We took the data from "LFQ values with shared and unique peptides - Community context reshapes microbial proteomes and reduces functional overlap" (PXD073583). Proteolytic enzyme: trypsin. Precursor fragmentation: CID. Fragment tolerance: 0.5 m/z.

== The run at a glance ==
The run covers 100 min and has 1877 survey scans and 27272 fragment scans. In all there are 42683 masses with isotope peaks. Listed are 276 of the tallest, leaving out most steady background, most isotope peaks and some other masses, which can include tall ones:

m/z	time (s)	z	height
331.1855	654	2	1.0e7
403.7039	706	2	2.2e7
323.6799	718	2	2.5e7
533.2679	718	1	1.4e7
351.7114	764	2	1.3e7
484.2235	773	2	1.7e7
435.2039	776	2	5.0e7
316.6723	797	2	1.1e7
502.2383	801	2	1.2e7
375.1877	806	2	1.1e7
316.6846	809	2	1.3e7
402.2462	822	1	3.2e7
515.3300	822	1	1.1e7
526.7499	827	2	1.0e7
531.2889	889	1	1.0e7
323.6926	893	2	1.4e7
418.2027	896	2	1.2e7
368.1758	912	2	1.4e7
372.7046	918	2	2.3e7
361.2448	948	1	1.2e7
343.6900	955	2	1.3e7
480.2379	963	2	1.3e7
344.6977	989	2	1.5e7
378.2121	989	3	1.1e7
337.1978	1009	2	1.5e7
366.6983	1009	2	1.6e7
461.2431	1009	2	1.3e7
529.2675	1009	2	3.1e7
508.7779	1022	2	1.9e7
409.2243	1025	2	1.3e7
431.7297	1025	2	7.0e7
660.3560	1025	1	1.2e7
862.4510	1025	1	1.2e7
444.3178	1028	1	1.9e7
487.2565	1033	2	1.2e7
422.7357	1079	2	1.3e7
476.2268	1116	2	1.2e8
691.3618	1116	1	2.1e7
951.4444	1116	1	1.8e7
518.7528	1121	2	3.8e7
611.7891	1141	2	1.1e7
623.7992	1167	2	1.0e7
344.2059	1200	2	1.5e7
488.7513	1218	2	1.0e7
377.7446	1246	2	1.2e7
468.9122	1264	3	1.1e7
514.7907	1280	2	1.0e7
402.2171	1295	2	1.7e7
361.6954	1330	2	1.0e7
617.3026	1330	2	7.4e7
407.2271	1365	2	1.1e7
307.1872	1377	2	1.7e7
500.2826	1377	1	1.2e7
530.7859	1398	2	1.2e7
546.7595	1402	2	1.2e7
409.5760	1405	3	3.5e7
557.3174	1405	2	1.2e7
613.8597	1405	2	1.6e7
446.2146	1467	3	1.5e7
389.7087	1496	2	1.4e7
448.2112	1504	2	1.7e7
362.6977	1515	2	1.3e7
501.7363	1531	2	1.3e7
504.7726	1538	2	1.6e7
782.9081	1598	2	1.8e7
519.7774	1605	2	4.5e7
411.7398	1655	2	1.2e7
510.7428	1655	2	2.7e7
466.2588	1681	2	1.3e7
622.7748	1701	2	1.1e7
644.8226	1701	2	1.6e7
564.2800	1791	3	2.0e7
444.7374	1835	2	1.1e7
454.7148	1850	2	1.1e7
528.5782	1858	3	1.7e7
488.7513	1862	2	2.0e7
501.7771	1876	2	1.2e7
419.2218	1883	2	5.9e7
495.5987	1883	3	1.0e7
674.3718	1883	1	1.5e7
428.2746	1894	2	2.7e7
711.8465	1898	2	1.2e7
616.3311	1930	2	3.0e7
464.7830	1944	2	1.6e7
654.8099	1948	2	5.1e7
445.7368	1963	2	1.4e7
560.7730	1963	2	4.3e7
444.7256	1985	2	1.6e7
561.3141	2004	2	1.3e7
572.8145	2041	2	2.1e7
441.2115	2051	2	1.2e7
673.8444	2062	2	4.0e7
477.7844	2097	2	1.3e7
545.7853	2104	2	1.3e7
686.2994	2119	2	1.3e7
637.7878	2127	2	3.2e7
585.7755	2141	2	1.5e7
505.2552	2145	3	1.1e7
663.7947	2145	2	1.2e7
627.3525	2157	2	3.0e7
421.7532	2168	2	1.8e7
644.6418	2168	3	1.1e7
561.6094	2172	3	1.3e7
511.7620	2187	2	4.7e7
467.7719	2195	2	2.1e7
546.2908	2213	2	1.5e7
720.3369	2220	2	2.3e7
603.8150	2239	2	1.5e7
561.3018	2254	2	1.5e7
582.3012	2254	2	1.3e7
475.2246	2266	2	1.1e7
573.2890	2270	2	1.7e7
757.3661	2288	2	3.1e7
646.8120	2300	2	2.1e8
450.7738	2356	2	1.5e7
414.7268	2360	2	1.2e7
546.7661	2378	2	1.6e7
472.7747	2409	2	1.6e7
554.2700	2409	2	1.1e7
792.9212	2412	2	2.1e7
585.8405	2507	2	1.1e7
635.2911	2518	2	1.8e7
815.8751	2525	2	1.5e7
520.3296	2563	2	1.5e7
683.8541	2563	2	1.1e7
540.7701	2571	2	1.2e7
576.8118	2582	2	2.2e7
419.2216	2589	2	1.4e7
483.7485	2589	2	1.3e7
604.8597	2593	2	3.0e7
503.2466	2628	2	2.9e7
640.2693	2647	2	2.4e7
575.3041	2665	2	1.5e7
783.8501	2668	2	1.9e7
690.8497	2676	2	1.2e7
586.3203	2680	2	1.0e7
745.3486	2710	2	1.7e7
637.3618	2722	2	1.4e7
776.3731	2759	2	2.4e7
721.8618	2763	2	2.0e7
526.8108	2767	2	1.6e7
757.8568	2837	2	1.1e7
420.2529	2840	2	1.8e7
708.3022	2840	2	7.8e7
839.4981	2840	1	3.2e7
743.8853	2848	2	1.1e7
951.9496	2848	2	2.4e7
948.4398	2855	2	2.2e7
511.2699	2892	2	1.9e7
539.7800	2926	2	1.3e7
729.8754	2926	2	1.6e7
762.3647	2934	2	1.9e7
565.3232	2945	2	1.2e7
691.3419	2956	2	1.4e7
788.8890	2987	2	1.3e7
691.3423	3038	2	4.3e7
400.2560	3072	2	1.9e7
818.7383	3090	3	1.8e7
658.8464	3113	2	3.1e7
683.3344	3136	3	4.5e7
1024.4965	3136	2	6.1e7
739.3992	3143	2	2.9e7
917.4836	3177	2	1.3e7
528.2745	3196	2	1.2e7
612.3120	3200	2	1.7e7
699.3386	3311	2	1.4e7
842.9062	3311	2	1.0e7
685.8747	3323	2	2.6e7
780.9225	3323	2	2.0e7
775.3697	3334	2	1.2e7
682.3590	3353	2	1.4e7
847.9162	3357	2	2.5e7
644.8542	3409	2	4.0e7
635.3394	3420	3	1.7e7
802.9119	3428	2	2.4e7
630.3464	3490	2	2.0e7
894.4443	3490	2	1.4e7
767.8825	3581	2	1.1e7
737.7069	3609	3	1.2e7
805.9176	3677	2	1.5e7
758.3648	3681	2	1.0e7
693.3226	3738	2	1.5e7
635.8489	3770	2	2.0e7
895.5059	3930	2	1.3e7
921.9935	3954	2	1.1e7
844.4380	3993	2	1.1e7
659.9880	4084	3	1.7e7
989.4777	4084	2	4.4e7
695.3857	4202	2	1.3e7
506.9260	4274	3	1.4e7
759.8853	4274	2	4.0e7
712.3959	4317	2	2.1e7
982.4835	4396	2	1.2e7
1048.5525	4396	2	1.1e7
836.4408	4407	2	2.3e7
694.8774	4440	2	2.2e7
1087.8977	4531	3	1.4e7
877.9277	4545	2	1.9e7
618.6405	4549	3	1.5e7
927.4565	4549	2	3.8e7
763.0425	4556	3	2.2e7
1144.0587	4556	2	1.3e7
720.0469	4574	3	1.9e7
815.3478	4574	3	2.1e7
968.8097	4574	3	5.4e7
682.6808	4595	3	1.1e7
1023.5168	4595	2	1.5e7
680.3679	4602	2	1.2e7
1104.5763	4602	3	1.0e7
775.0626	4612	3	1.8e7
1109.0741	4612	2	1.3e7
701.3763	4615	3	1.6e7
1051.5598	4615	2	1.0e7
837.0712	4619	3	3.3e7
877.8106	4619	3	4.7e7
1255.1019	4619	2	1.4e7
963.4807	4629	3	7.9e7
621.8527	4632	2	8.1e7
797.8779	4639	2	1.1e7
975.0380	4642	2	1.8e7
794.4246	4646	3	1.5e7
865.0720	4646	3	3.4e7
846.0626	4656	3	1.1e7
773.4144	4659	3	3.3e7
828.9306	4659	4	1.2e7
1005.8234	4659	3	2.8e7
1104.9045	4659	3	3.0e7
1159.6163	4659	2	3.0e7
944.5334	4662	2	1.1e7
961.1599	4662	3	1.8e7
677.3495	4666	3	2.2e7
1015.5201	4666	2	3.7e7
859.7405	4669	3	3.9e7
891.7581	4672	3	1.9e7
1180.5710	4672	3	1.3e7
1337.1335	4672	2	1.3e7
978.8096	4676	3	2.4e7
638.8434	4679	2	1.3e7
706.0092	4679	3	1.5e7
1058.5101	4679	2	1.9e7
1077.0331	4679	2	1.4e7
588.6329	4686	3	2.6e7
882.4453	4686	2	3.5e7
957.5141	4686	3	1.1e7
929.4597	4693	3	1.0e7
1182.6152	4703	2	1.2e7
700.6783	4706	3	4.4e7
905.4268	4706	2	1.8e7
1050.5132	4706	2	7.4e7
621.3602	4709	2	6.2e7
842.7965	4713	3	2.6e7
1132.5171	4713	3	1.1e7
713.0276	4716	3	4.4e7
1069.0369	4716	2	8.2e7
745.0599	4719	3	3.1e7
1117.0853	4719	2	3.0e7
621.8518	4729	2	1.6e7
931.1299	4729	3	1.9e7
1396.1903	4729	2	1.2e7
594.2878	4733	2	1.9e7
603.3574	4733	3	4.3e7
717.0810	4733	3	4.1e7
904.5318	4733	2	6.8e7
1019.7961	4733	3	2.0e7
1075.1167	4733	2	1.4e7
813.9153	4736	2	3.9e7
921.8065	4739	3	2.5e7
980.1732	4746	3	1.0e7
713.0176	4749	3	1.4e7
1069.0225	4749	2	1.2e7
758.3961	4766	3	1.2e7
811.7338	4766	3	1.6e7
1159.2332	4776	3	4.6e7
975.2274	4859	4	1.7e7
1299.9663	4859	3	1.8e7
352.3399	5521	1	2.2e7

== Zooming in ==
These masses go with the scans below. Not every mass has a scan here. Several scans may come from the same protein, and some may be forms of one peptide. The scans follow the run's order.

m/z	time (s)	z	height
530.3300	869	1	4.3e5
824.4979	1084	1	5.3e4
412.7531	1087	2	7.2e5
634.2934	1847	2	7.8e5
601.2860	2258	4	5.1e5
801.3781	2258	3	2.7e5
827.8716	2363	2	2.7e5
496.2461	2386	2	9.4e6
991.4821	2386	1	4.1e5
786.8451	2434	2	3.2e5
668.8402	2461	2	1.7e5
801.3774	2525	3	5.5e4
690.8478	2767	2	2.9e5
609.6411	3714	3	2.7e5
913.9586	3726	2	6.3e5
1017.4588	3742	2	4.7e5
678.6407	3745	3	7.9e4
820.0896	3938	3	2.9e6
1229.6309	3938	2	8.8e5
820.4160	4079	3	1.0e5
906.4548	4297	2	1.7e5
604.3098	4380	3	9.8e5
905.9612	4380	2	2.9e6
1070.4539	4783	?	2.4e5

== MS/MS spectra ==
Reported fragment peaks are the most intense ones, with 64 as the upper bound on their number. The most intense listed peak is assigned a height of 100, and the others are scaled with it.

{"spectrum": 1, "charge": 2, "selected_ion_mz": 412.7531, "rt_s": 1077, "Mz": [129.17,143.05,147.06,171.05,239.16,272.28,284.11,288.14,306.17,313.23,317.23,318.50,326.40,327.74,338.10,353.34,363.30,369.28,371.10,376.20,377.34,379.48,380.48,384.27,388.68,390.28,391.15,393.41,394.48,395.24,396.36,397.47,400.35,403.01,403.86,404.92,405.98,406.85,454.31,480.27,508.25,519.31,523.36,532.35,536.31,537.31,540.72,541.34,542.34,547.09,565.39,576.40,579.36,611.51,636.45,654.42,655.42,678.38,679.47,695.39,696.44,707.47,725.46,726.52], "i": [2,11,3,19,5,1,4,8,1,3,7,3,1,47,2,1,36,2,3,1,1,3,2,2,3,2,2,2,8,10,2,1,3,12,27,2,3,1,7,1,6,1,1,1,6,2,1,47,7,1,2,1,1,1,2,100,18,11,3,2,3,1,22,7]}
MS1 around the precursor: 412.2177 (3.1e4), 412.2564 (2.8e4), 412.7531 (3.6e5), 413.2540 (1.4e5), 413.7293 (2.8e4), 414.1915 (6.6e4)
Peak annotations:
  147.06 y1 +K
  317.23 y3 +GL
  454.31 y4 +H
  541.34 y5 +S
  654.42 y6 +I
  327.74 y6^2
  725.46 y7 +A
  363.30 y7^2
  171.05 b2 +VA
  284.11 b3 +I
  371.10 b4 +S
  508.25 b5 +H
  678.38 b7 +GL
  636.45 y6-H2O
  143.05 a2
  403.86 precursor-H2O^2
  542.34 y5 13C
  655.42 y6 13C
  679.47 b7 13C
  726.52 y7 13C
Peptide candidates:
1. VAISHGLK	almost certain
From: 3-oxoacyl-[acyl-carrier-protein] synthase 2 (SAMN02745229_03178, A0A1M6BL05, Butyrivibrio fibrisolvens)

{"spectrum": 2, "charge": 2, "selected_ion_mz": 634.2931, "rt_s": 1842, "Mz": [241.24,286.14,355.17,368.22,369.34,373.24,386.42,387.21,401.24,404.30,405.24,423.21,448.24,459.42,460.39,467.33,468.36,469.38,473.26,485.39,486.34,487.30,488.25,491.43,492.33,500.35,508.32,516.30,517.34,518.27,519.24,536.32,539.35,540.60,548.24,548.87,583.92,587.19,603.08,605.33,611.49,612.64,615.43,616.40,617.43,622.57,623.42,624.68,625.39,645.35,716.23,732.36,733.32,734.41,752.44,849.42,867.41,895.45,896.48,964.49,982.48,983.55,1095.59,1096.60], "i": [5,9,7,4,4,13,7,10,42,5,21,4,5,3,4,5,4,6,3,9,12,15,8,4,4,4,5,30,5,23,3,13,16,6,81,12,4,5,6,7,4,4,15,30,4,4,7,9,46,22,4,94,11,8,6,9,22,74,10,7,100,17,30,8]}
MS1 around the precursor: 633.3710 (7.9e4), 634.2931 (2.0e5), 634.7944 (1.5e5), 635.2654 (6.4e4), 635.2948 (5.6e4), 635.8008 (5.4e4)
Peak annotations:
  401.24 y3 +PER
  516.30 y4 +D
  645.35 y5 +E
  732.36 y6 +S
  895.45 y7 +Y
  448.24 y7^2
  982.48 y8 +S
  1095.59 y9 +L
  548.24 y9^2
  583.92 y10^2 +A
  286.14 b3 +TAL
  373.24 b4 +S
  536.32 b5 +Y
  623.42 b6 +S
  752.44 b7 +E
  867.41 b8 +D
  539.35 y9-H2O^2
  355.17 b4-H2O
  518.27 b5-H2O
  605.33 b6-H2O
  849.42 b8-H2O
  508.32 a5
  625.39 precursor-H2O^2
  517.34 y4 13C
  519.24 b5-H2O 13C
  733.32 y6 13C
  896.48 y7 13C
  983.55 y8 13C
  1096.60 y9 13C
Peptide candidates:
1. TALSYSEDPER	almost certain
From: 3-oxoacyl-[acyl-carrier-protein] synthase 2 (SAMN02745229_03178, A0A1M6BL05, Butyrivibrio fibrisolvens)

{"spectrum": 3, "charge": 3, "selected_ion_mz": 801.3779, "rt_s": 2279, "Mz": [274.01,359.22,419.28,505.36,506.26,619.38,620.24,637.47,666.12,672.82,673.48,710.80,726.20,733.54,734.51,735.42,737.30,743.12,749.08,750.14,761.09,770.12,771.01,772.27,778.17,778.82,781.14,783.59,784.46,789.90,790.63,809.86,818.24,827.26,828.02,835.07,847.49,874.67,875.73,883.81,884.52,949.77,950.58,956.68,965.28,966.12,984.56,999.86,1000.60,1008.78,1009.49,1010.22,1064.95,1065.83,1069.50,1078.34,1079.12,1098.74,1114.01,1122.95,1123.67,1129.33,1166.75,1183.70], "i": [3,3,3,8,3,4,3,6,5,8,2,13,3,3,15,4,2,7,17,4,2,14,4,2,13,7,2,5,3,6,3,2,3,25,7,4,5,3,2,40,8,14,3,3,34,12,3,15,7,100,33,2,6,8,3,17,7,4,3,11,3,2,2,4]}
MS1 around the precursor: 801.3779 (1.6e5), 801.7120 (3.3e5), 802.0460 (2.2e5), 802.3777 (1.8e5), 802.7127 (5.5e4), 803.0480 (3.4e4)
Peak annotations:
  505.36 y5
  984.56 y9
  770.12 y15^2
  827.26 y16^2 +N
  883.81 y17^2 +I
  965.28 y18^2 +Y
  1008.78 y19^2 +S
  672.82 y19^3
  710.80 y20^3 +I
  1122.95 y21^2 +D
  749.08 y21^3
  274.01 b3 +ASD
  835.07 b16^2
  949.77 b18^2 +ND
  1078.34 b21^2 +AGE
  734.51 y14^2 or y7
  778.17 b15^2 or y22^3
  999.86 y19-H2O^2 or y19-NH3^2
  506.26 y5 13C
Peptide candidates:
1. ASDISYINAHGTSTHLNDAGETK	almost certain
From: 3-oxoacyl-[acyl-carrier-protein] synthase 2 (SAMN02745229_03178, A0A1M6BL05, Butyrivibrio fibrisolvens)

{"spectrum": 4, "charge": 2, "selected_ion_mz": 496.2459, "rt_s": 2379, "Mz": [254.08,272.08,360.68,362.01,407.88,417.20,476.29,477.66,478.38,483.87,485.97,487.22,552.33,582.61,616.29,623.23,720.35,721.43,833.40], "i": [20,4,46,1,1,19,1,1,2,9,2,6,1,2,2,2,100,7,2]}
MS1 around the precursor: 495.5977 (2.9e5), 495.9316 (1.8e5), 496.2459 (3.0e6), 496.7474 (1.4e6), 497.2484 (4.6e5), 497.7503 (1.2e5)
Peak annotations:
  720.35 y6
  360.68 y6^2
  417.20 y7^2 +I
  254.08 b3-H2O
  487.22 precursor-H2O^2
  721.43 y6 13C
Peptide candidates:
1. ASIPFDADR	almost certain
From: 3-oxoacyl-[acyl-carrier-protein] synthase 2 (SAMN02745229_03178, A0A1M6BL05, Butyrivibrio fibrisolvens)

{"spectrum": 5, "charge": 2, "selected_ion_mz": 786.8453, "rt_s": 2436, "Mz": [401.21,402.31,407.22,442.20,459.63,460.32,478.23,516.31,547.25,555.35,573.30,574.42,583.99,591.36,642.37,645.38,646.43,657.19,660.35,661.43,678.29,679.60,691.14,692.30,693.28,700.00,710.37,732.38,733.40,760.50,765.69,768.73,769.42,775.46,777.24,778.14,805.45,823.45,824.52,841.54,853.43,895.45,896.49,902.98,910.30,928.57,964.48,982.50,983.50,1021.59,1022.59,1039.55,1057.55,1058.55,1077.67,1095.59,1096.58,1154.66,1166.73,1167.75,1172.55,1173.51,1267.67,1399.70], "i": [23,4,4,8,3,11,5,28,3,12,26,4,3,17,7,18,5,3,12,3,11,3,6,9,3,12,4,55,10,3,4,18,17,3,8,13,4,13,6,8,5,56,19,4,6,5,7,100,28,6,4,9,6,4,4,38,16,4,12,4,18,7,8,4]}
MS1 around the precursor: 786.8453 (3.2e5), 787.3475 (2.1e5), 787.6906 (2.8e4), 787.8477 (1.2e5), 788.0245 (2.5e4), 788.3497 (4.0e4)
Relative to scan 2, this peptide measures about 305.10 Da heavier. Shared peaks include scan 2's y3, y4, y5, y6, y7, y8, y9 and y10^2. Shifted by that mass: scan 2's b3 to 591.36 (b6 here), b4 to 678.29 (b7 here), b5 to 841.54 (b8 here), b6 to 928.57 (b9 here), b7 to 1057.55 (b10 here).
Peak annotations:
  401.21 y3 +PER
  516.31 y4 +D
  645.38 y5 +E
  732.38 y6 +S
  895.45 y7 +Y
  982.50 y8 +S
  1095.59 y9 +L
  1166.73 y10 +A
  583.99 y10^2
  1267.67 y11 +T
  700.00 y12^2 +M
  407.22 b4
  478.23 b5 +A
  591.36 b6 +L
  678.29 b7 +S
  841.54 b8 +Y
  928.57 b9 +S
  1057.55 b10 +E
  1172.55 b11 +D
  964.48 y8-H2O
  1077.67 y9-H2O
  460.32 b5-H2O
  573.30 b6-H2O
  660.35 b7-H2O
  823.45 b8-H2O
  1039.55 b10-H2O
  1154.66 b11-H2O
  778.14 precursor-H2O^2
  402.31 y3 13C
  574.42 b6-H2O 13C
  646.43 y5 13C
  661.43 b7-H2O 13C
  733.40 y6 13C
  824.52 b8-H2O 13C
  896.49 y7 13C
  983.50 y8 13C
  1058.55 b10 13C
  1096.58 y9 13C
  1167.75 y10 13C
  1173.51 b11 13C
Peptide candidates:
1. SSMTALSYSEDPER	almost certain
From: 3-oxoacyl-[acyl-carrier-protein] synthase 2 (SAMN02745229_03178, A0A1M6BL05, Butyrivibrio fibrisolvens)

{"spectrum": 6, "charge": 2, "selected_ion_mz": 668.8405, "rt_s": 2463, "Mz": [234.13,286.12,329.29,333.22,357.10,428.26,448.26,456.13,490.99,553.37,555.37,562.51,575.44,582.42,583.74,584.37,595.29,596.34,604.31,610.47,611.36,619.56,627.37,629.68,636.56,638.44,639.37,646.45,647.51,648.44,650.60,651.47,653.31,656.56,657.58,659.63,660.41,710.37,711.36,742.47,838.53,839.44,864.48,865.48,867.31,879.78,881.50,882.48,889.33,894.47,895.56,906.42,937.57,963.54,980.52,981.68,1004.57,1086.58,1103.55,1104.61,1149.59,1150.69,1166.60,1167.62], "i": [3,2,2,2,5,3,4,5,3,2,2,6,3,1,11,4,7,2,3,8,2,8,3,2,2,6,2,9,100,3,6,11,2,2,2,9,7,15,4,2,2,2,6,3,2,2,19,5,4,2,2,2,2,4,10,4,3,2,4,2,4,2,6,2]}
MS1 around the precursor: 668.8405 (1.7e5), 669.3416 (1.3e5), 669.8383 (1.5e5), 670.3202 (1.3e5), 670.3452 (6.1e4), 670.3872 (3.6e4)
Peak annotations:
  234.13 y2 +SK
  333.22 y3 +V
  448.26 y4 +D
  595.29 y5 +F
  710.37 y6 +D
  881.50 y7 +K(+43.01)
  980.52 y8 +V
  1166.60 y10 +GE
  583.74 y10^2
  357.10 b4
  456.13 b5 +V
  627.37 b6 +K(+43.01)
  889.33 b8 +DF
  1004.57 b9 +D
  1103.55 b10 +V
  864.48 y7-NH3
  963.54 y8-NH3
  1149.59 y10-NH3
  329.29 a4
  428.26 a5
  659.63 precursor-H2O^2
  596.34 y5 13C
  711.36 y6 13C
  865.48 y7-NH3 13C
  882.48 y7 13C
  981.68 y8 13C
  1104.61 b10 13C
  1150.69 y10-NH3 13C
  1167.62 y10 13C
Peptide candidates:
1. VAGEVK(+43.01)DFDVSK	highly likely
From: 3-oxoacyl-[acyl-carrier-protein] synthase 2 (SAMN02745229_03178, A0A1M6BL05, Butyrivibrio fibrisolvens)

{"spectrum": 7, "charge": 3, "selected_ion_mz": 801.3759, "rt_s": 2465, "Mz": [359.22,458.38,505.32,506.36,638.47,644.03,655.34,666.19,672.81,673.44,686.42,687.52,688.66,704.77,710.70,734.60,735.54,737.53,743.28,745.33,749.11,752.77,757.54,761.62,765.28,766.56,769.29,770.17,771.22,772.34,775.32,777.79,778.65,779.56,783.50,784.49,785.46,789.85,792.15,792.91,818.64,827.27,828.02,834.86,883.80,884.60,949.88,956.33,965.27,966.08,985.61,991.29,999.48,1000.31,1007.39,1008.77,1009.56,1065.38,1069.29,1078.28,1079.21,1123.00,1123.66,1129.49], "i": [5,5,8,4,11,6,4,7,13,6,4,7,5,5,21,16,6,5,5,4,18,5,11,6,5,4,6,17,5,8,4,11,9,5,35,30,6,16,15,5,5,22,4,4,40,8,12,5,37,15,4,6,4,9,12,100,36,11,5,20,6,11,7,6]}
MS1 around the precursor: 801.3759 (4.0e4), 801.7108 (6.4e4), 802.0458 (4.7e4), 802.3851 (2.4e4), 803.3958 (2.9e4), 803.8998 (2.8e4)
The same precursor as scan 3, but 3 min later. Recurring here: that scan's y16^2, y17^2, y18^2, y19^2, y19^3, y20^3, y21^2 and y21^3.
Peak annotations:
  505.32 y5
  734.60 y14^2
  770.17 y15^2 +A
  827.27 y16^2 +N
  883.80 y17^2 +I
  965.27 y18^2 +Y
  1008.77 y19^2 +S
  672.81 y19^3
  1065.38 y20^2 +I
  710.70 y20^3
  1123.00 y21^2 +D
  749.11 y21^3
  1129.49 b11
  834.86 b16^2
  949.88 b18^2 +ND
  1078.28 b21^2 +AGE
Peptide candidates:
1. ASDISYINAHGTSTHLNDAGETK	almost certain
From: 3-oxoacyl-[acyl-carrier-protein] synthase 2 (SAMN02745229_03178, A0A1M6BL05, Butyrivibrio fibrisolvens)

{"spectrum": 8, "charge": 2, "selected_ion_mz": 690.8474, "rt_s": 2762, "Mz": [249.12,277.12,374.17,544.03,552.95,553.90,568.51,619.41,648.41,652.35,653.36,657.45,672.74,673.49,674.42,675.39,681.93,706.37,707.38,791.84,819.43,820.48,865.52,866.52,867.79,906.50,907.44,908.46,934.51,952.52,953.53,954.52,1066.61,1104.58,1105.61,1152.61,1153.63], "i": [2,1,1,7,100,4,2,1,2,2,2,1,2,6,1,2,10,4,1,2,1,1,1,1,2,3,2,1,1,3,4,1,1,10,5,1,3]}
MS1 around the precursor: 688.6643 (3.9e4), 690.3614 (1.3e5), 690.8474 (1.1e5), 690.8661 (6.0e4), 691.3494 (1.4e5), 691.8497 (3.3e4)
Peak annotations:
  706.37 y7
  906.50 y9 +SI
  1104.58 y11 +PT
  552.95 y11^2
  675.39 b6
  544.03 y11-H2O^2
  249.12 a2
  681.93 precursor-H2O^2
  707.38 y7 13C
  907.44 y9 13C
  1105.61 y11 13C
Peptide candidates:
1. YIPTSISNMAAGR	almost certain
From: 3-oxoacyl-[acyl-carrier-protein] synthase 2 (SAMN02745229_03178, A0A1M6BL05, Butyrivibrio fibrisolvens)

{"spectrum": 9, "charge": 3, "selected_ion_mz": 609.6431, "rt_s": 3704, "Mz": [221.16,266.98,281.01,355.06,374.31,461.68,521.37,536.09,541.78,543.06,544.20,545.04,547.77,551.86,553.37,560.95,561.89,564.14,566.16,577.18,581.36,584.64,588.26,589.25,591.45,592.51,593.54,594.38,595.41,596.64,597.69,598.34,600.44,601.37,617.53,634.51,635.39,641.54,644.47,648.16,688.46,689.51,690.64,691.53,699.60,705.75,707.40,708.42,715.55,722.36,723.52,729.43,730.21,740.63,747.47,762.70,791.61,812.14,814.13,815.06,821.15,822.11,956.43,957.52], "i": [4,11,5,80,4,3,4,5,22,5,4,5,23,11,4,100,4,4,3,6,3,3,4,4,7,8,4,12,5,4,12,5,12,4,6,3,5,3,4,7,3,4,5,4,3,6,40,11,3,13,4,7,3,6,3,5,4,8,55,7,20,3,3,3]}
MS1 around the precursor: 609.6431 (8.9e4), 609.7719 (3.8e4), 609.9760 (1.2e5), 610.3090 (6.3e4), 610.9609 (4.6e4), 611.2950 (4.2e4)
Peak annotations:
  374.31 y4
  521.37 y5 +M(+15.99)
  635.39 y6 +N
  722.36 y7 +S
  560.95 y11^2
  821.15 y15^2
  594.38 b5
  707.40 b6 +I
  551.86 y11-H2O^2
  595.41 b5 13C
  708.42 b6 13C
  723.52 y7 13C
Peptide candidates:
1. VSPFYIPTSISNM(+15.99)AAGR	almost certain
From: 3-oxoacyl-[acyl-carrier-protein] synthase 2 (SAMN02745229_03178, A0A1M6BL05, Butyrivibrio fibrisolvens)

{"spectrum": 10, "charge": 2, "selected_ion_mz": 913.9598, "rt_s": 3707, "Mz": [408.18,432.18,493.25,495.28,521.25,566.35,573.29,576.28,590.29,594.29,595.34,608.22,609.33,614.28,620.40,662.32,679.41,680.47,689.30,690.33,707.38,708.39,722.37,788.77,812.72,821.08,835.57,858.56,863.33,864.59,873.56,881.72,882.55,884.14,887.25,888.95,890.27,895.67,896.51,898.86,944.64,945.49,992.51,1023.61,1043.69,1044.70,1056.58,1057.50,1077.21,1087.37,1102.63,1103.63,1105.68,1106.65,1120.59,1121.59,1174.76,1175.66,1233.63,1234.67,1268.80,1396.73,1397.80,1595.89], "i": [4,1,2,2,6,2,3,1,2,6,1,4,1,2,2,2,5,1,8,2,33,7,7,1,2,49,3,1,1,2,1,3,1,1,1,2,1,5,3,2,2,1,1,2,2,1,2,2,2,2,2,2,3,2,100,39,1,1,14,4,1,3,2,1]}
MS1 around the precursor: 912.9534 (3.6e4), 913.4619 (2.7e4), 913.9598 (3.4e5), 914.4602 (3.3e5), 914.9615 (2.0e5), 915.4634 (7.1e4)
The same neutral mass as scan 9, in a different charge state and at about the same time. Shared peaks include scan 9's b5, b6, y5, y7 and y15^2.
Peak annotations:
  521.25 y5
  722.37 y7 +SN
  835.57 y8 +I
  1120.59 y11 +PTS
  1233.63 y12 +I
  1396.73 y13 +Y
  821.08 y15^2 +PF
  594.29 b5
  707.38 b6 +I
  1105.68 b10
  689.30 b6-H2O
  679.41 a6
  595.34 b5 13C
  690.33 b6-H2O 13C
  708.39 b6 13C
  1106.65 b10 13C
  1121.59 y11 13C
  1234.67 y12 13C
  1397.80 y13 13C
Peptide candidates:
1. VSPFYIPTSISNM(+15.99)AAGR	almost certain
From: 3-oxoacyl-[acyl-carrier-protein] synthase 2 (SAMN02745229_03178, A0A1M6BL05, Butyrivibrio fibrisolvens)

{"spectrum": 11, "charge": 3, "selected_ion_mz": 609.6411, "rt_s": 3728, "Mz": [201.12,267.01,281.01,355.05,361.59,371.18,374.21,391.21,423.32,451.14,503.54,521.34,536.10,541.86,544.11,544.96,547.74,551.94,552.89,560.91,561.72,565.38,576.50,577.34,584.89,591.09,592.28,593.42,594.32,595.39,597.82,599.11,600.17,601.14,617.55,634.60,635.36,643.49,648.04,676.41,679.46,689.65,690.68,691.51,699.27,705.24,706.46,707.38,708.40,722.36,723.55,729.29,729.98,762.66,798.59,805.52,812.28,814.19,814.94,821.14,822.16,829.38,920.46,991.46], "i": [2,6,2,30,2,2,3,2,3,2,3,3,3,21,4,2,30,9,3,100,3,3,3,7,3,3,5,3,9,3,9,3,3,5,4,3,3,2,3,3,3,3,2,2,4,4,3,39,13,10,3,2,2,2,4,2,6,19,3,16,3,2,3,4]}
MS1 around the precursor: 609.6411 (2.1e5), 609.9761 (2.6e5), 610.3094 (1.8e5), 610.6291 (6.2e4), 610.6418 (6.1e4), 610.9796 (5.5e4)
Same neutral mass as scan 10, in a different charge state and at about the same time. Shared peaks include scan 10's b5, b6, y5, y7 and y15^2.
Peak annotations:
  374.21 y4
  521.34 y5 +M(+15.99)
  722.36 y7 +SN
  560.91 y11^2
  821.14 y15^2
  594.32 b5
  707.38 b6 +I
  551.94 y11-H2O^2
  595.39 b5 13C
  708.40 b6 13C
  723.55 y7 13C
Peptide candidates:
1. VSPFYIPTSISNM(+15.99)AAGR	almost certain
From: 3-oxoacyl-[acyl-carrier-protein] synthase 2 (SAMN02745229_03178, A0A1M6BL05, Butyrivibrio fibrisolvens)

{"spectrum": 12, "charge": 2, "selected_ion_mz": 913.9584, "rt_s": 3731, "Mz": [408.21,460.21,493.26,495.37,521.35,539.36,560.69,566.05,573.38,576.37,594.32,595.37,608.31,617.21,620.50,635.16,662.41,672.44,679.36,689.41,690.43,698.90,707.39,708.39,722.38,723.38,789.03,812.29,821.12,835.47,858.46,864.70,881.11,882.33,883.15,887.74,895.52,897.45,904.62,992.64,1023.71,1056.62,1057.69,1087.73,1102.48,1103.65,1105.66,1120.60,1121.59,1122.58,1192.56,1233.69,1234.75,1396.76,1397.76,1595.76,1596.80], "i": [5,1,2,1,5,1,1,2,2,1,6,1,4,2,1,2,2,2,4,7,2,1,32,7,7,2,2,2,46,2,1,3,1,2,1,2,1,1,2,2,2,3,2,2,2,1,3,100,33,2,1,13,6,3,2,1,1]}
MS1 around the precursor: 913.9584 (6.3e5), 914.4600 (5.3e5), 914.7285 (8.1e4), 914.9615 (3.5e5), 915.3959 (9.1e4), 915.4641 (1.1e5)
The same neutral mass as scan 11, at another charge and at about the same time. Shared peaks include that scan's b5, b6, y5, y7 and y15^2.
Peak annotations:
  521.35 y5
  722.38 y7 +SN
  835.47 y8 +I
  1120.60 y11 +PTS
  1233.69 y12 +I
  1396.76 y13 +Y
  821.12 y15^2 +PF
  864.70 y16^2 +S
  594.32 b5
  707.39 b6 +I
  1105.66 b10
  1102.48 y11-H2O
  689.41 b6-H2O
  1087.73 b10-H2O
  679.36 a6
  595.37 b5 13C
  690.43 b6-H2O 13C
  708.39 b6 13C
  723.38 y7 13C
  1121.59 y11 13C
  1234.75 y12 13C
  1397.76 y13 13C
Peptide candidates:
1. VSPFYIPTSISNM(+15.99)AAGR	almost certain
From: 3-oxoacyl-[acyl-carrier-protein] synthase 2 (SAMN02745229_03178, A0A1M6BL05, Butyrivibrio fibrisolvens)

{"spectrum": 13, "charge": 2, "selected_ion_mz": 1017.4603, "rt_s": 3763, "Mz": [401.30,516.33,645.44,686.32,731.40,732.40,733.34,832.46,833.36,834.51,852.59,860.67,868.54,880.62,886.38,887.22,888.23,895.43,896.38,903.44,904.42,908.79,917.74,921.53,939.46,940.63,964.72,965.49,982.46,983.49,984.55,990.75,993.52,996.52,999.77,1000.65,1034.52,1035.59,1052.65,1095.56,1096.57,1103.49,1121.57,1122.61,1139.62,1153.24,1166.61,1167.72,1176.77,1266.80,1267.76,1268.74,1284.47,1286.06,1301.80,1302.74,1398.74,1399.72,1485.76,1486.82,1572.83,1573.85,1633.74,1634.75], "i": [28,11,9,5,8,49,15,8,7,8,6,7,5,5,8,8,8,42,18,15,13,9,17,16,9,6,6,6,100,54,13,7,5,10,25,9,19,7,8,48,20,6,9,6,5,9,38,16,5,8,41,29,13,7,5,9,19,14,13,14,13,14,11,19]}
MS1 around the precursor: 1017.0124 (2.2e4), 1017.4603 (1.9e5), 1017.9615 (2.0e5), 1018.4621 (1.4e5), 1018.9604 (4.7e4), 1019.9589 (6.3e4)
Compared with scan 5, the neutral mass is about 461.23 Da heavier. Shared peaks include scan 5's y4, y5, y6, y7, y8, y9, y10 and y11. Moved by the same mass: that scan's b4 to 868.54 (b9 here), b5 to 939.46 (b10 here), b6 to 1052.65 (b11 here), b7 to 1139.62 (b12 here), b8 to 1302.74 (b13 here).
Peak annotations:
  401.30 y3 +PER
  516.33 y4 +D
  645.44 y5 +E
  732.40 y6 +S
  895.43 y7 +Y
  982.46 y8 +S
  1095.56 y9 +L
  1166.61 y10 +A
  1267.76 y11 +T
  1398.74 y12 +M
  1485.76 y13 +S
  1572.83 y14 +S
  860.67 y15^2 +F
  917.74 y17^2 +GG
  868.54 b9
  939.46 b10 +A
  1052.65 b11 +L
  1139.62 b12 +S
  1302.74 b13 +Y
  1633.74 b16 +SED
  921.53 b10-H2O
  1034.52 b11-H2O
  1121.57 b12-H2O
  733.34 y6 13C
  896.38 y7 13C
  940.63 b10 13C
  983.49 y8 13C
  1096.57 y9 13C
  1167.72 y10 13C
  1268.74 y11 13C
  1399.72 y12 13C
  1486.82 y13 13C
  1573.85 y14 13C
Peptide candidates:
1. SIGGFSSMTALSYSEDPER	almost certain
From: 3-oxoacyl-[acyl-carrier-protein] synthase 2 (SAMN02745229_03178, A0A1M6BL05, Butyrivibrio fibrisolvens)

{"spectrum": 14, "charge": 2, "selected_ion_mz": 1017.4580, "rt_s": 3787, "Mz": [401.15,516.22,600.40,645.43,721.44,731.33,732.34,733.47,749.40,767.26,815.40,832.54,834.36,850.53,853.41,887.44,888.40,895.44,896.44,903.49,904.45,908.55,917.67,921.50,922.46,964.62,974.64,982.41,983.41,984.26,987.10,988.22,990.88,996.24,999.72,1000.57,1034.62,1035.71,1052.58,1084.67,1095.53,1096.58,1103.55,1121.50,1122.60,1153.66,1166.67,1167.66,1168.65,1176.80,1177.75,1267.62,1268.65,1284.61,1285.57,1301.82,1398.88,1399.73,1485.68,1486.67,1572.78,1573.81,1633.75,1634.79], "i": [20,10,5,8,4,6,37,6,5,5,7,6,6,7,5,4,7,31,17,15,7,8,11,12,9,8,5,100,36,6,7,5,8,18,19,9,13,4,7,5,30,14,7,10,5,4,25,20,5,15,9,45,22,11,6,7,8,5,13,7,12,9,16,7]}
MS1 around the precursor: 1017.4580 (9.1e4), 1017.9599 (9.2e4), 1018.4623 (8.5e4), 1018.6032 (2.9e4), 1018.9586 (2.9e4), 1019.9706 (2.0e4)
Same precursor as scan 13 and at about the same time. Shared peaks include that scan's y7, y8, y9, y10, y11, y13, y14 and y17^2.
Peak annotations:
  401.15 y3 +PER
  516.22 y4 +D
  645.43 y5 +E
  732.34 y6 +S
  895.44 y7 +Y
  982.41 y8 +S
  1095.53 y9 +L
  1166.67 y10 +A
  1267.62 y11 +T
  1485.68 y13 +SM
  1572.78 y14 +S
  917.67 y17^2 +GGF
  767.26 b8
  1052.58 b11 +TAL
  1633.75 b16
  908.55 y17-H2O^2
  749.40 b8-H2O
  850.53 b9-H2O
  921.50 b10-H2O
  1034.62 b11-H2O
  1121.50 b12-H2O
  1284.61 b13-H2O
  733.47 y6 13C
  896.44 y7 13C
  983.41 y8 13C
  1035.71 b11-H2O 13C
  1096.58 y9 13C
  1122.60 b12-H2O 13C
  1167.66 y10 13C
  1268.65 y11 13C
  1285.57 b13-H2O 13C
  1486.67 y13 13C
  1573.81 y14 13C
  1634.79 b16 13C
Peptide candidates:
1. SIGGFSSMTALSYSEDPER	almost certain
From: 3-oxoacyl-[acyl-carrier-protein] synthase 2 (SAMN02745229_03178, A0A1M6BL05, Butyrivibrio fibrisolvens)

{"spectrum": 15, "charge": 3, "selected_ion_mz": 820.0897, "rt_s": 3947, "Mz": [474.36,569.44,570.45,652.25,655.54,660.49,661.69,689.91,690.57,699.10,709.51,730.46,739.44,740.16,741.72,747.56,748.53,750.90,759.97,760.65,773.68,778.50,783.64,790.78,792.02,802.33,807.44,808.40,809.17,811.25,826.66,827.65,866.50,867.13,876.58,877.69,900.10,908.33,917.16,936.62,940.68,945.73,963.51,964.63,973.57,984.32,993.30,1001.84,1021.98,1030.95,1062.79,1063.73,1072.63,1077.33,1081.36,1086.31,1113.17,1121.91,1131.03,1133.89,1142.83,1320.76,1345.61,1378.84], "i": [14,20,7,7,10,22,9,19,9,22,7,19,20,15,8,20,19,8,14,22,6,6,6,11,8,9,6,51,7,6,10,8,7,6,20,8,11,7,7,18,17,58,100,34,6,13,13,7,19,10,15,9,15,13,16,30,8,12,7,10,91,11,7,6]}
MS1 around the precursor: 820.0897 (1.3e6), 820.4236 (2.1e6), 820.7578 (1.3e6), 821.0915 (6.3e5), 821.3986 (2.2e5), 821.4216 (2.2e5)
Peak annotations:
  474.36 y4
  660.49 y5 +W
  747.56 y6 +S
  876.58 y7 +E
  963.51 y8 +S
  1062.79 y9 +V
  1320.76 y12 +GNS
  759.97 y14^2 +PT
  866.50 y16^2 +VN
  917.16 y17^2 +T
  945.73 y18^2 +G
  1030.95 y20^2 +GI
  1081.36 y21^2 +T
  569.44 b6
  826.66 b9 +GTV
  940.68 b10 +N
  655.54 b14^2
  699.10 b15^2 +S
  900.10 b19^2
  1086.31 b22^2 +WDA
  1142.83 b23^2 +I
  730.46 y6-NH3
  936.62 y18-H2O^2
  709.51 b8-H2O
  1378.84 b15-H2O
  984.32 b20-H2O^2
  1077.33 b22-H2O^2
  1133.89 b23-H2O^2
  993.30 b20^2 or y19-H2O^2
  570.45 b6 13C
  661.69 y5 13C
  877.69 y7 13C
  964.63 y8 13C
  1063.73 y9 13C
Peptide candidates:
1. VVVTGIGTVNPTGNSVSESWDAIR	almost certain
From: 3-oxoacyl-[acyl-carrier-protein] synthase 2 (SAMN02745229_03178, A0A1M6BL05, Butyrivibrio fibrisolvens)

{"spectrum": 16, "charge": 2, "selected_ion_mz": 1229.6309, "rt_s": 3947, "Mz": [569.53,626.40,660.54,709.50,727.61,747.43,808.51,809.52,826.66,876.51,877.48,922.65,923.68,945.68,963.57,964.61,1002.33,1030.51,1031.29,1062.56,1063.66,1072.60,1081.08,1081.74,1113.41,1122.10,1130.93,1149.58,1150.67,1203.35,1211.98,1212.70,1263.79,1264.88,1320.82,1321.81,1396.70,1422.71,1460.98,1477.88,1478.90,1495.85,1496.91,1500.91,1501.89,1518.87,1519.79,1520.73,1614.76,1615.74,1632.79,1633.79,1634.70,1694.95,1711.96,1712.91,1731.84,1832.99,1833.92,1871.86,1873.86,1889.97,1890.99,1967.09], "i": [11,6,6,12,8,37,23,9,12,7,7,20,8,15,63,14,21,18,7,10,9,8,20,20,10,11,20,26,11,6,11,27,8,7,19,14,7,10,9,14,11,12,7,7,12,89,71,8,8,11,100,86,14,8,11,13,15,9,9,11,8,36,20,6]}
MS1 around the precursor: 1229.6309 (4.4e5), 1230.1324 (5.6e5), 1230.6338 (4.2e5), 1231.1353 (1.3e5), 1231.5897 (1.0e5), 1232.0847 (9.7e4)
Same neutral mass as scan 15, at another charge and at about the same time. The peaks in common include that scan's y6, y7, y8, y9, y12, y18^2, y20^2 and y21^2.
Peak annotations:
  660.54 y5
  747.43 y6 +S
  876.51 y7 +E
  963.57 y8 +S
  1062.56 y9 +V
  1149.58 y10 +S
  1263.79 y11 +N
  1320.82 y12 +G
  1518.87 y14 +PT
  1632.79 y15 +N
  1731.84 y16 +V
  1832.99 y17 +T
  1889.97 y18 +G
  945.68 y18^2
  1002.33 y19^2 +I
  1030.51 y20^2 +G
  1081.08 y21^2 +T
  1130.93 y22^2 +V
  569.53 b6
  626.40 b7 +G
  727.61 b8 +T
  826.66 b9 +V
  1396.70 b15
  1495.85 b16 +V
  1711.96 b18 +SE
  1500.91 y14-H2O
  1614.76 y15-H2O
  1615.74 y15-NH3
  1871.86 y18-H2O
  709.50 b8-H2O
  808.51 b9-H2O
  922.65 b10-H2O
  1477.88 b16-H2O
  1694.95 b18-NH3
  1967.09 b20-H2O
  809.52 b9-H2O 13C
  923.68 b10-H2O 13C
  964.61 y8 13C
  1063.66 y9 13C
  1150.67 y10 13C
  1264.88 y11 13C
  1321.81 y12 13C
  1478.90 b16-H2O 13C
  1496.91 b16 13C
  1519.79 y14 13C
  1633.79 y15 13C
  1712.91 b18 13C
  1833.92 y17 13C
  1890.99 y18 13C
Peptide candidates:
1. VVVTGIGTVNPTGNSVSESWDAIR	almost certain
From: 3-oxoacyl-[acyl-carrier-protein] synthase 2 (SAMN02745229_03178, A0A1M6BL05, Butyrivibrio fibrisolvens)

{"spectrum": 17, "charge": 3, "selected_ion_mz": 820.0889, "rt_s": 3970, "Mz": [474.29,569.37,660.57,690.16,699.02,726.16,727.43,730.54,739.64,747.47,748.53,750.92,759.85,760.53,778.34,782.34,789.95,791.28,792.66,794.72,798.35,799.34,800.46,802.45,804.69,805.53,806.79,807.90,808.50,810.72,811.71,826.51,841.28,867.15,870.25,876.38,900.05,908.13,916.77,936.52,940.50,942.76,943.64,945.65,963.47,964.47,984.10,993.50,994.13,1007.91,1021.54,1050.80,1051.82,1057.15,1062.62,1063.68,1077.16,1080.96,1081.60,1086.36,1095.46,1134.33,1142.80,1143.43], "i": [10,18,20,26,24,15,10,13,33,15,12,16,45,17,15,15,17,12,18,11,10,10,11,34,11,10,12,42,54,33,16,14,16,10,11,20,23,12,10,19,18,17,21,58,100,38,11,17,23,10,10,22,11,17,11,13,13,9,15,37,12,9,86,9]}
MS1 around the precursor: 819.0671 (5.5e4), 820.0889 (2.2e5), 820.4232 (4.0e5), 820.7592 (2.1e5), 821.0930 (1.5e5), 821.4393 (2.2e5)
Same neutral mass as scan 16, in a different charge state and at about the same time. Recurring here: that scan's b8, b9, y6, y7, y8, y9, y18^2 and y21^2.
Peak annotations:
  474.29 y4
  747.47 y6 +SW
  876.38 y7 +E
  963.47 y8 +S
  1062.62 y9 +V
  759.85 y14^2
  945.65 y18^2
  1080.96 y21^2 +TGI
  569.37 b6
  727.43 b8 +GT
  826.51 b9 +V
  940.50 b10 +N
  699.02 b15^2
  900.05 b19^2
  1050.80 b21^2 +WD
  1086.36 b22^2 +A
  1142.80 b23^2 +I
  808.50 b9-H2O
  739.64 b16-H2O^2
  964.47 y8 13C
Peptide candidates:
1. VVVTGIGTVNPTGNSVSESWDAIR	almost certain
From: 3-oxoacyl-[acyl-carrier-protein] synthase 2 (SAMN02745229_03178, A0A1M6BL05, Butyrivibrio fibrisolvens)

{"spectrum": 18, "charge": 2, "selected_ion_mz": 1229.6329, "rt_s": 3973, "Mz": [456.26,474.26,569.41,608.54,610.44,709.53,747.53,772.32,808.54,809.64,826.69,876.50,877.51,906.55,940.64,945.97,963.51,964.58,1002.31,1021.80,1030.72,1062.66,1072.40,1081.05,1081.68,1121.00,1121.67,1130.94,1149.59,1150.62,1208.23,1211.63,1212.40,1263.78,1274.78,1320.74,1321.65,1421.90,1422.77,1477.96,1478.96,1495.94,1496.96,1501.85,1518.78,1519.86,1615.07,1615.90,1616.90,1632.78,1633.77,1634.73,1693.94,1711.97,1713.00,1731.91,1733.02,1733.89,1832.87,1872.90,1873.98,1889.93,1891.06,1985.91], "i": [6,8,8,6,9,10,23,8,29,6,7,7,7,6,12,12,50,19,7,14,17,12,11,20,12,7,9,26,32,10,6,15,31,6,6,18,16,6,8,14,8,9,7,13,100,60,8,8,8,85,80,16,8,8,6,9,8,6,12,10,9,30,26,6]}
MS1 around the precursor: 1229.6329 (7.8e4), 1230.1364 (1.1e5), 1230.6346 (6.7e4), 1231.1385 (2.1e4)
The same neutral mass as scan 15, at another charge and at about the same time. Recurring here: that scan's y4, y6, y7, y8, y9, y12, y20^2 and y21^2.
Peak annotations:
  474.26 y4
  747.53 y6 +SW
  876.50 y7 +E
  963.51 y8 +S
  1062.66 y9 +V
  1149.59 y10 +S
  1263.78 y11 +N
  1320.74 y12 +G
  1421.90 y13 +T
  1518.78 y14 +P
  1632.78 y15 +N
  1731.91 y16 +V
  1832.87 y17 +T
  1889.93 y18 +G
  1002.31 y19^2 +I
  1030.72 y20^2 +G
  1081.05 y21^2 +T
  1130.94 y22^2 +V
  569.41 b6
  826.69 b9 +GTV
  940.64 b10 +N
  1495.94 b16
  1711.97 b18 +SE
  1501.85 y14-NH3
  1872.90 y18-NH3
  1985.91 y19-NH3
  1021.80 y20-H2O^2
  608.54 b7-H2O
  709.53 b8-H2O
  808.54 b9-H2O
  1121.67 b12-NH3
  1477.96 b16-H2O
  1693.94 b18-H2O
  809.64 b9-H2O 13C
  964.58 y8 13C
  1150.62 y10 13C
  1321.65 y12 13C
  1496.96 b16 13C
  1519.86 y14 13C
  1633.77 y15 13C
  1713.00 b18 13C
  1733.02 y16 13C
  1873.98 y18-NH3 13C
  1891.06 y18 13C
Peptide candidates:
1. VVVTGIGTVNPTGNSVSESWDAIR	almost certain
From: 3-oxoacyl-[acyl-carrier-protein] synthase 2 (SAMN02745229_03178, A0A1M6BL05, Butyrivibrio fibrisolvens)

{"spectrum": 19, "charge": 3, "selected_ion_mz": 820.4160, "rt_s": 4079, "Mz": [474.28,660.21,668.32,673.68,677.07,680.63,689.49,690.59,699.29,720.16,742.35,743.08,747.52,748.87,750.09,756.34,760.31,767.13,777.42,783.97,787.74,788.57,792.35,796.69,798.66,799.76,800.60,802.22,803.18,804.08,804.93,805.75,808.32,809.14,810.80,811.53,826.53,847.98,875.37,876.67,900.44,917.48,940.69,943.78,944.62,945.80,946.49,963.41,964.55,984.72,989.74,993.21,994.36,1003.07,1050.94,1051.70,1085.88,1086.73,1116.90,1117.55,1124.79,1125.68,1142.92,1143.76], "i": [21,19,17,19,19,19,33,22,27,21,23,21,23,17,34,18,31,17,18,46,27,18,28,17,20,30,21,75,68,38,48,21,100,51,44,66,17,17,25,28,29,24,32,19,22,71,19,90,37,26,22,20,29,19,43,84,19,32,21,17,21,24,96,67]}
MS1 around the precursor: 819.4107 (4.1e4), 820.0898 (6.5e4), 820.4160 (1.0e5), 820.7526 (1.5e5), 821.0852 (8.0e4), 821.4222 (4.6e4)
Against scan 18, this peptide measures about 0.97 Da heavier. The peaks in common include that scan's b9, b10, y4, y6, y7 and y8.
Peak annotations:
  474.28 y4
  747.52 y6 +SW
  876.67 y7 +E
  963.41 y8 +S
  760.31 y14^2
  917.48 y17^2 +TVN
  826.53 b9
  940.69 b10 +N
  1050.94 b21^2
  1086.73 b22^2 +A
  964.55 y8 13C
Peptide candidates:
1. VVVTGIGTVNPTGN(+0.98)SVSESWDAIR	more likely than not
2. VVVTGIGTVN(+0.98)PTGNSVSESWDAIR	less likely
From: 3-oxoacyl-[acyl-carrier-protein] synthase 2 (SAMN02745229_03178, A0A1M6BL05, Butyrivibrio fibrisolvens)

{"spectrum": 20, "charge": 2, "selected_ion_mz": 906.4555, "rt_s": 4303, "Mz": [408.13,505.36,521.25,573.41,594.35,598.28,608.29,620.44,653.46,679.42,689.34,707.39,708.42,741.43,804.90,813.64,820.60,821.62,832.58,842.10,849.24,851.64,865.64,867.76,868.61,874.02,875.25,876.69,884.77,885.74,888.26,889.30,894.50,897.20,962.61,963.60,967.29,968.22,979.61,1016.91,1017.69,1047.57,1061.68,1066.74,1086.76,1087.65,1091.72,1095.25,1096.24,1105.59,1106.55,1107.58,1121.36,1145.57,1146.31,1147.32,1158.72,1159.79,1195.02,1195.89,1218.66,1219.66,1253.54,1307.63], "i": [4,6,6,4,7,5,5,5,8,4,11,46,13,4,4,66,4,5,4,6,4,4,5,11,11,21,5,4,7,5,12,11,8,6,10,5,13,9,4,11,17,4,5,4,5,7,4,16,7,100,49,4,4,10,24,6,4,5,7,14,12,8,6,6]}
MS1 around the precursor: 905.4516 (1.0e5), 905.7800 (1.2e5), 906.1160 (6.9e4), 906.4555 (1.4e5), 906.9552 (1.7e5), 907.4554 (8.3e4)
Against scan 12, this peptide measures about 15.01 Da lighter. The peaks in common include scan 12's b5. Moved by the same mass, divided by the ion's charge: scan 12's y11 to 1105.59, y12 to 1218.66, y15^2 to 813.64.
Peak annotations:
  505.36 y5
  620.44 y6 +N(+0.98)
  1105.59 y11
  1218.66 y12 +I
  813.64 y15^2 +PFY
  594.35 b5
  1307.63 b12
  679.42 a6
  689.34 y7-H2O or b6-H2O
  707.39 y7 or b6
  1106.55 y11 13C
  1219.66 y12 13C
Peptide candidates:
1. VSPFYIPTSISN(+0.98)MAAGR	highly likely
From: 3-oxoacyl-[acyl-carrier-protein] synthase 2 (SAMN02745229_03178, A0A1M6BL05, Butyrivibrio fibrisolvens)

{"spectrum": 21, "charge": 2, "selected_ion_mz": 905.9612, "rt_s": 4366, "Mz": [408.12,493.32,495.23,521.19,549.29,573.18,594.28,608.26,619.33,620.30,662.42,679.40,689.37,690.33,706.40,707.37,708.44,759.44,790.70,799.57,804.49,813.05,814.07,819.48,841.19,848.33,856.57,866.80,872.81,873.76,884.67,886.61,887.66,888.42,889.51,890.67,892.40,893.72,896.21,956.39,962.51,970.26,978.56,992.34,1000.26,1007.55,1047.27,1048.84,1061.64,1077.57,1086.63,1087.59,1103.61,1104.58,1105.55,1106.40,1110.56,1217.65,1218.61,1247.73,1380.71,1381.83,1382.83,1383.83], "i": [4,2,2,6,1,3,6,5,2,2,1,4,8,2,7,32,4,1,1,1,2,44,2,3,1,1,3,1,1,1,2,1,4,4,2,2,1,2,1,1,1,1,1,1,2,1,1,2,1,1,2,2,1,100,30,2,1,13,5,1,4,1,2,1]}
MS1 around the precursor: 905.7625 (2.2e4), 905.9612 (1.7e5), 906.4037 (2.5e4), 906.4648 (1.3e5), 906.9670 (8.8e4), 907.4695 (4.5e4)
Compared with scan 11, the neutral mass is about 15.99 Da lighter. Recurring here: that scan's b5 and b6. Moved by the same mass, divided by the ion's charge: that scan's y7 to 706.40, y15^2 to 813.05.
Peak annotations:
  706.40 y7
  819.48 y8 +I
  1104.58 y11 +PTS
  1217.65 y12 +I
  1380.71 y13 +Y
  813.05 y15^2 +PF
  856.57 y16^2 +S
  594.28 b5
  707.37 b6 +I
  1086.63 y11-H2O
  689.37 b6-H2O
  679.40 a6
  690.33 b6-H2O 13C
  708.44 b6 13C
  1218.61 y12 13C
  1381.83 y13 13C
Peptide candidates:
1. VSPFYIPTSISNMAAGR	almost certain
From: 3-oxoacyl-[acyl-carrier-protein] synthase 2 (SAMN02745229_03178, A0A1M6BL05, Butyrivibrio fibrisolvens)

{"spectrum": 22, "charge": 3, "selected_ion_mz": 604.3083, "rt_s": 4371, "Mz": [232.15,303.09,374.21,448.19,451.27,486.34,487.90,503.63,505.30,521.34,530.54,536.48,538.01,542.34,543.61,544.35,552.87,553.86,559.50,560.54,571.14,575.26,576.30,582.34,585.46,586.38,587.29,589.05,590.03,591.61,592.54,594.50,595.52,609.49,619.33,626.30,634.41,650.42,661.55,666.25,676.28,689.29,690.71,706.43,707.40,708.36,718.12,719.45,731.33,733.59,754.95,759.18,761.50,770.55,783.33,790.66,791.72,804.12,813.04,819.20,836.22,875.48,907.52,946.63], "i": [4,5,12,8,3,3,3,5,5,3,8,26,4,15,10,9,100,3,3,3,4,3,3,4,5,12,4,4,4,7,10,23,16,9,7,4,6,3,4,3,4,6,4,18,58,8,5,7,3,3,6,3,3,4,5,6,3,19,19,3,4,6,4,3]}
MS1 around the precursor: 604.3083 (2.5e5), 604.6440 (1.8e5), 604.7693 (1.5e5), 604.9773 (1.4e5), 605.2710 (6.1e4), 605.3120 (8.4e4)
Same neutral mass as scan 21, in a different charge state and at about the same time. Recurring here: scan 21's b5, b6, y7 and y15^2.
Peak annotations:
  232.15 y2 +GR
  303.09 y3 +A
  374.21 y4 +A
  505.30 y5 +M
  619.33 y6 +N
  706.43 y7 +S
  552.87 y11^2
  609.49 y12^2 +I
  813.04 y15^2 +PFY
  594.50 b5
  707.40 b6 +I
  576.30 b5-H2O
  708.36 b6 13C
Peptide candidates:
1. VSPFYIPTSISNMAAGR	almost certain
From: 3-oxoacyl-[acyl-carrier-protein] synthase 2 (SAMN02745229_03178, A0A1M6BL05, Butyrivibrio fibrisolvens)

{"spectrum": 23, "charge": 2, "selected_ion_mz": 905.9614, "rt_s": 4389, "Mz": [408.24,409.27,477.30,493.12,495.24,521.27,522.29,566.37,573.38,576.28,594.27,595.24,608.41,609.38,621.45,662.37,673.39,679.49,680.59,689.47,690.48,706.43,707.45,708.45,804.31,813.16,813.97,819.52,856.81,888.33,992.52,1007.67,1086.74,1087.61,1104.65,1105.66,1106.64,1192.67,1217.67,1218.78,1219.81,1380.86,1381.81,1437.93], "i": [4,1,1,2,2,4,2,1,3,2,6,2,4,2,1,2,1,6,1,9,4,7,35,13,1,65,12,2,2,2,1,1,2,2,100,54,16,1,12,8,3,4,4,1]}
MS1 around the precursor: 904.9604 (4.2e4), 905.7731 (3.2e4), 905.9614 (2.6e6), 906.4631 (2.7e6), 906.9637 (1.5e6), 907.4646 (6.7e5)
Same precursor as scan 21 and at about the same time. Recurring here: scan 21's b5, b6, y7, y8, y11, y12, y13 and y15^2.
Peak annotations:
  706.43 y7
  819.52 y8 +I
  1104.65 y11 +PTS
  1217.67 y12 +I
  1380.86 y13 +Y
  813.16 y15^2 +PF
  594.27 b5
  707.45 b6 +I
  1192.67 b11
  1086.74 y11-H2O
  689.47 b6-H2O
  679.49 a6
  595.24 b5 13C
  690.48 b6-H2O 13C
  708.45 b6 13C
  1218.78 y12 13C
  1381.81 y13 13C
Peptide candidates:
1. VSPFYIPTSISNMAAGR	almost certain
From: 3-oxoacyl-[acyl-carrier-protein] synthase 2 (SAMN02745229_03178, A0A1M6BL05, Butyrivibrio fibrisolvens)

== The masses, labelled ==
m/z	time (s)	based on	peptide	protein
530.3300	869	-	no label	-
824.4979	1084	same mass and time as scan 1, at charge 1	VAISHGLK	3-oxoacyl-[acyl-carrier-protein] synthase 2 (A0A1M6BL05)
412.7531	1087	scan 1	VAISHGLK	3-oxoacyl-[acyl-carrier-protein] synthase 2 (A0A1M6BL05)
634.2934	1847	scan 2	TALSYSEDPER	3-oxoacyl-[acyl-carrier-protein] synthase 2 (A0A1M6BL05)
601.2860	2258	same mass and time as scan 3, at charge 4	ASDISYINAHGTSTHLNDAGETK	3-oxoacyl-[acyl-carrier-protein] synthase 2 (A0A1M6BL05)
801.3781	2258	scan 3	ASDISYINAHGTSTHLNDAGETK	3-oxoacyl-[acyl-carrier-protein] synthase 2 (A0A1M6BL05)
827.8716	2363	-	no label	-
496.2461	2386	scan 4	ASIPFDADR	3-oxoacyl-[acyl-carrier-protein] synthase 2 (A0A1M6BL05)
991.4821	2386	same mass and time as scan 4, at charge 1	ASIPFDADR	3-oxoacyl-[acyl-carrier-protein] synthase 2 (A0A1M6BL05)
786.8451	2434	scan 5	SSMTALSYSEDPER	3-oxoacyl-[acyl-carrier-protein] synthase 2 (A0A1M6BL05)
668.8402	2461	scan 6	VAGEVK(+43.01)DFDVSK	3-oxoacyl-[acyl-carrier-protein] synthase 2 (A0A1M6BL05)
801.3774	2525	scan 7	ASDISYINAHGTSTHLNDAGETK	3-oxoacyl-[acyl-carrier-protein] synthase 2 (A0A1M6BL05)
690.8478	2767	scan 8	YIPTSISNMAAGR	3-oxoacyl-[acyl-carrier-protein] synthase 2 (A0A1M6BL05)
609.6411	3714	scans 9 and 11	VSPFYIPTSISNM(+15.99)AAGR	3-oxoacyl-[acyl-carrier-protein] synthase 2 (A0A1M6BL05)
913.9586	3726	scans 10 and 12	VSPFYIPTSISNM(+15.99)AAGR	3-oxoacyl-[acyl-carrier-protein] synthase 2 (A0A1M6BL05)
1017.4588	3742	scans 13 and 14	SIGGFSSMTALSYSEDPER	3-oxoacyl-[acyl-carrier-protein] synthase 2 (A0A1M6BL05)
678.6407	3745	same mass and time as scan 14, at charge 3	SIGGFSSMTALSYSEDPER	3-oxoacyl-[acyl-carrier-protein] synthase 2 (A0A1M6BL05)
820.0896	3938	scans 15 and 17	VVVTGIGTVNPTGNSVSESWDAIR	3-oxoacyl-[acyl-carrier-protein] synthase 2 (A0A1M6BL05)
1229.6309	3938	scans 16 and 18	VVVTGIGTVNPTGNSVSESWDAIR	3-oxoacyl-[acyl-carrier-protein] synthase 2 (A0A1M6BL05)
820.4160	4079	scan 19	VVVTGIGTVNPTGN(+0.98)SVSESWDAIR (site uncertain)	3-oxoacyl-[acyl-carrier-protein] synthase 2 (A0A1M6BL05)
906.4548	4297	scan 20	VSPFYIPTSISN(+0.98)MAAGR	3-oxoacyl-[acyl-carrier-protein] synthase 2 (A0A1M6BL05)
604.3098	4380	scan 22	VSPFYIPTSISNMAAGR	3-oxoacyl-[acyl-carrier-protein] synthase 2 (A0A1M6BL05)
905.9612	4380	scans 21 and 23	VSPFYIPTSISNMAAGR	3-oxoacyl-[acyl-carrier-protein] synthase 2 (A0A1M6BL05)
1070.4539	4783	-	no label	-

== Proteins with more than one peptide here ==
- Scans 1, 2, 3, 4, 5, 6, 7, 8, 9, 10, 11, 12, 13, 14, 15, 16, 17, 18, 19, 20, 21, 22 and 23: 10 peptides of 3-oxoacyl-[acyl-carrier-protein] synthase 2 (SAMN02745229_03178, A0A1M6BL05, Butyrivibrio fibrisolvens). These scans cover residues 4-27, 48-59, 146-170, 215-242 and 310-332 of its 429 residues.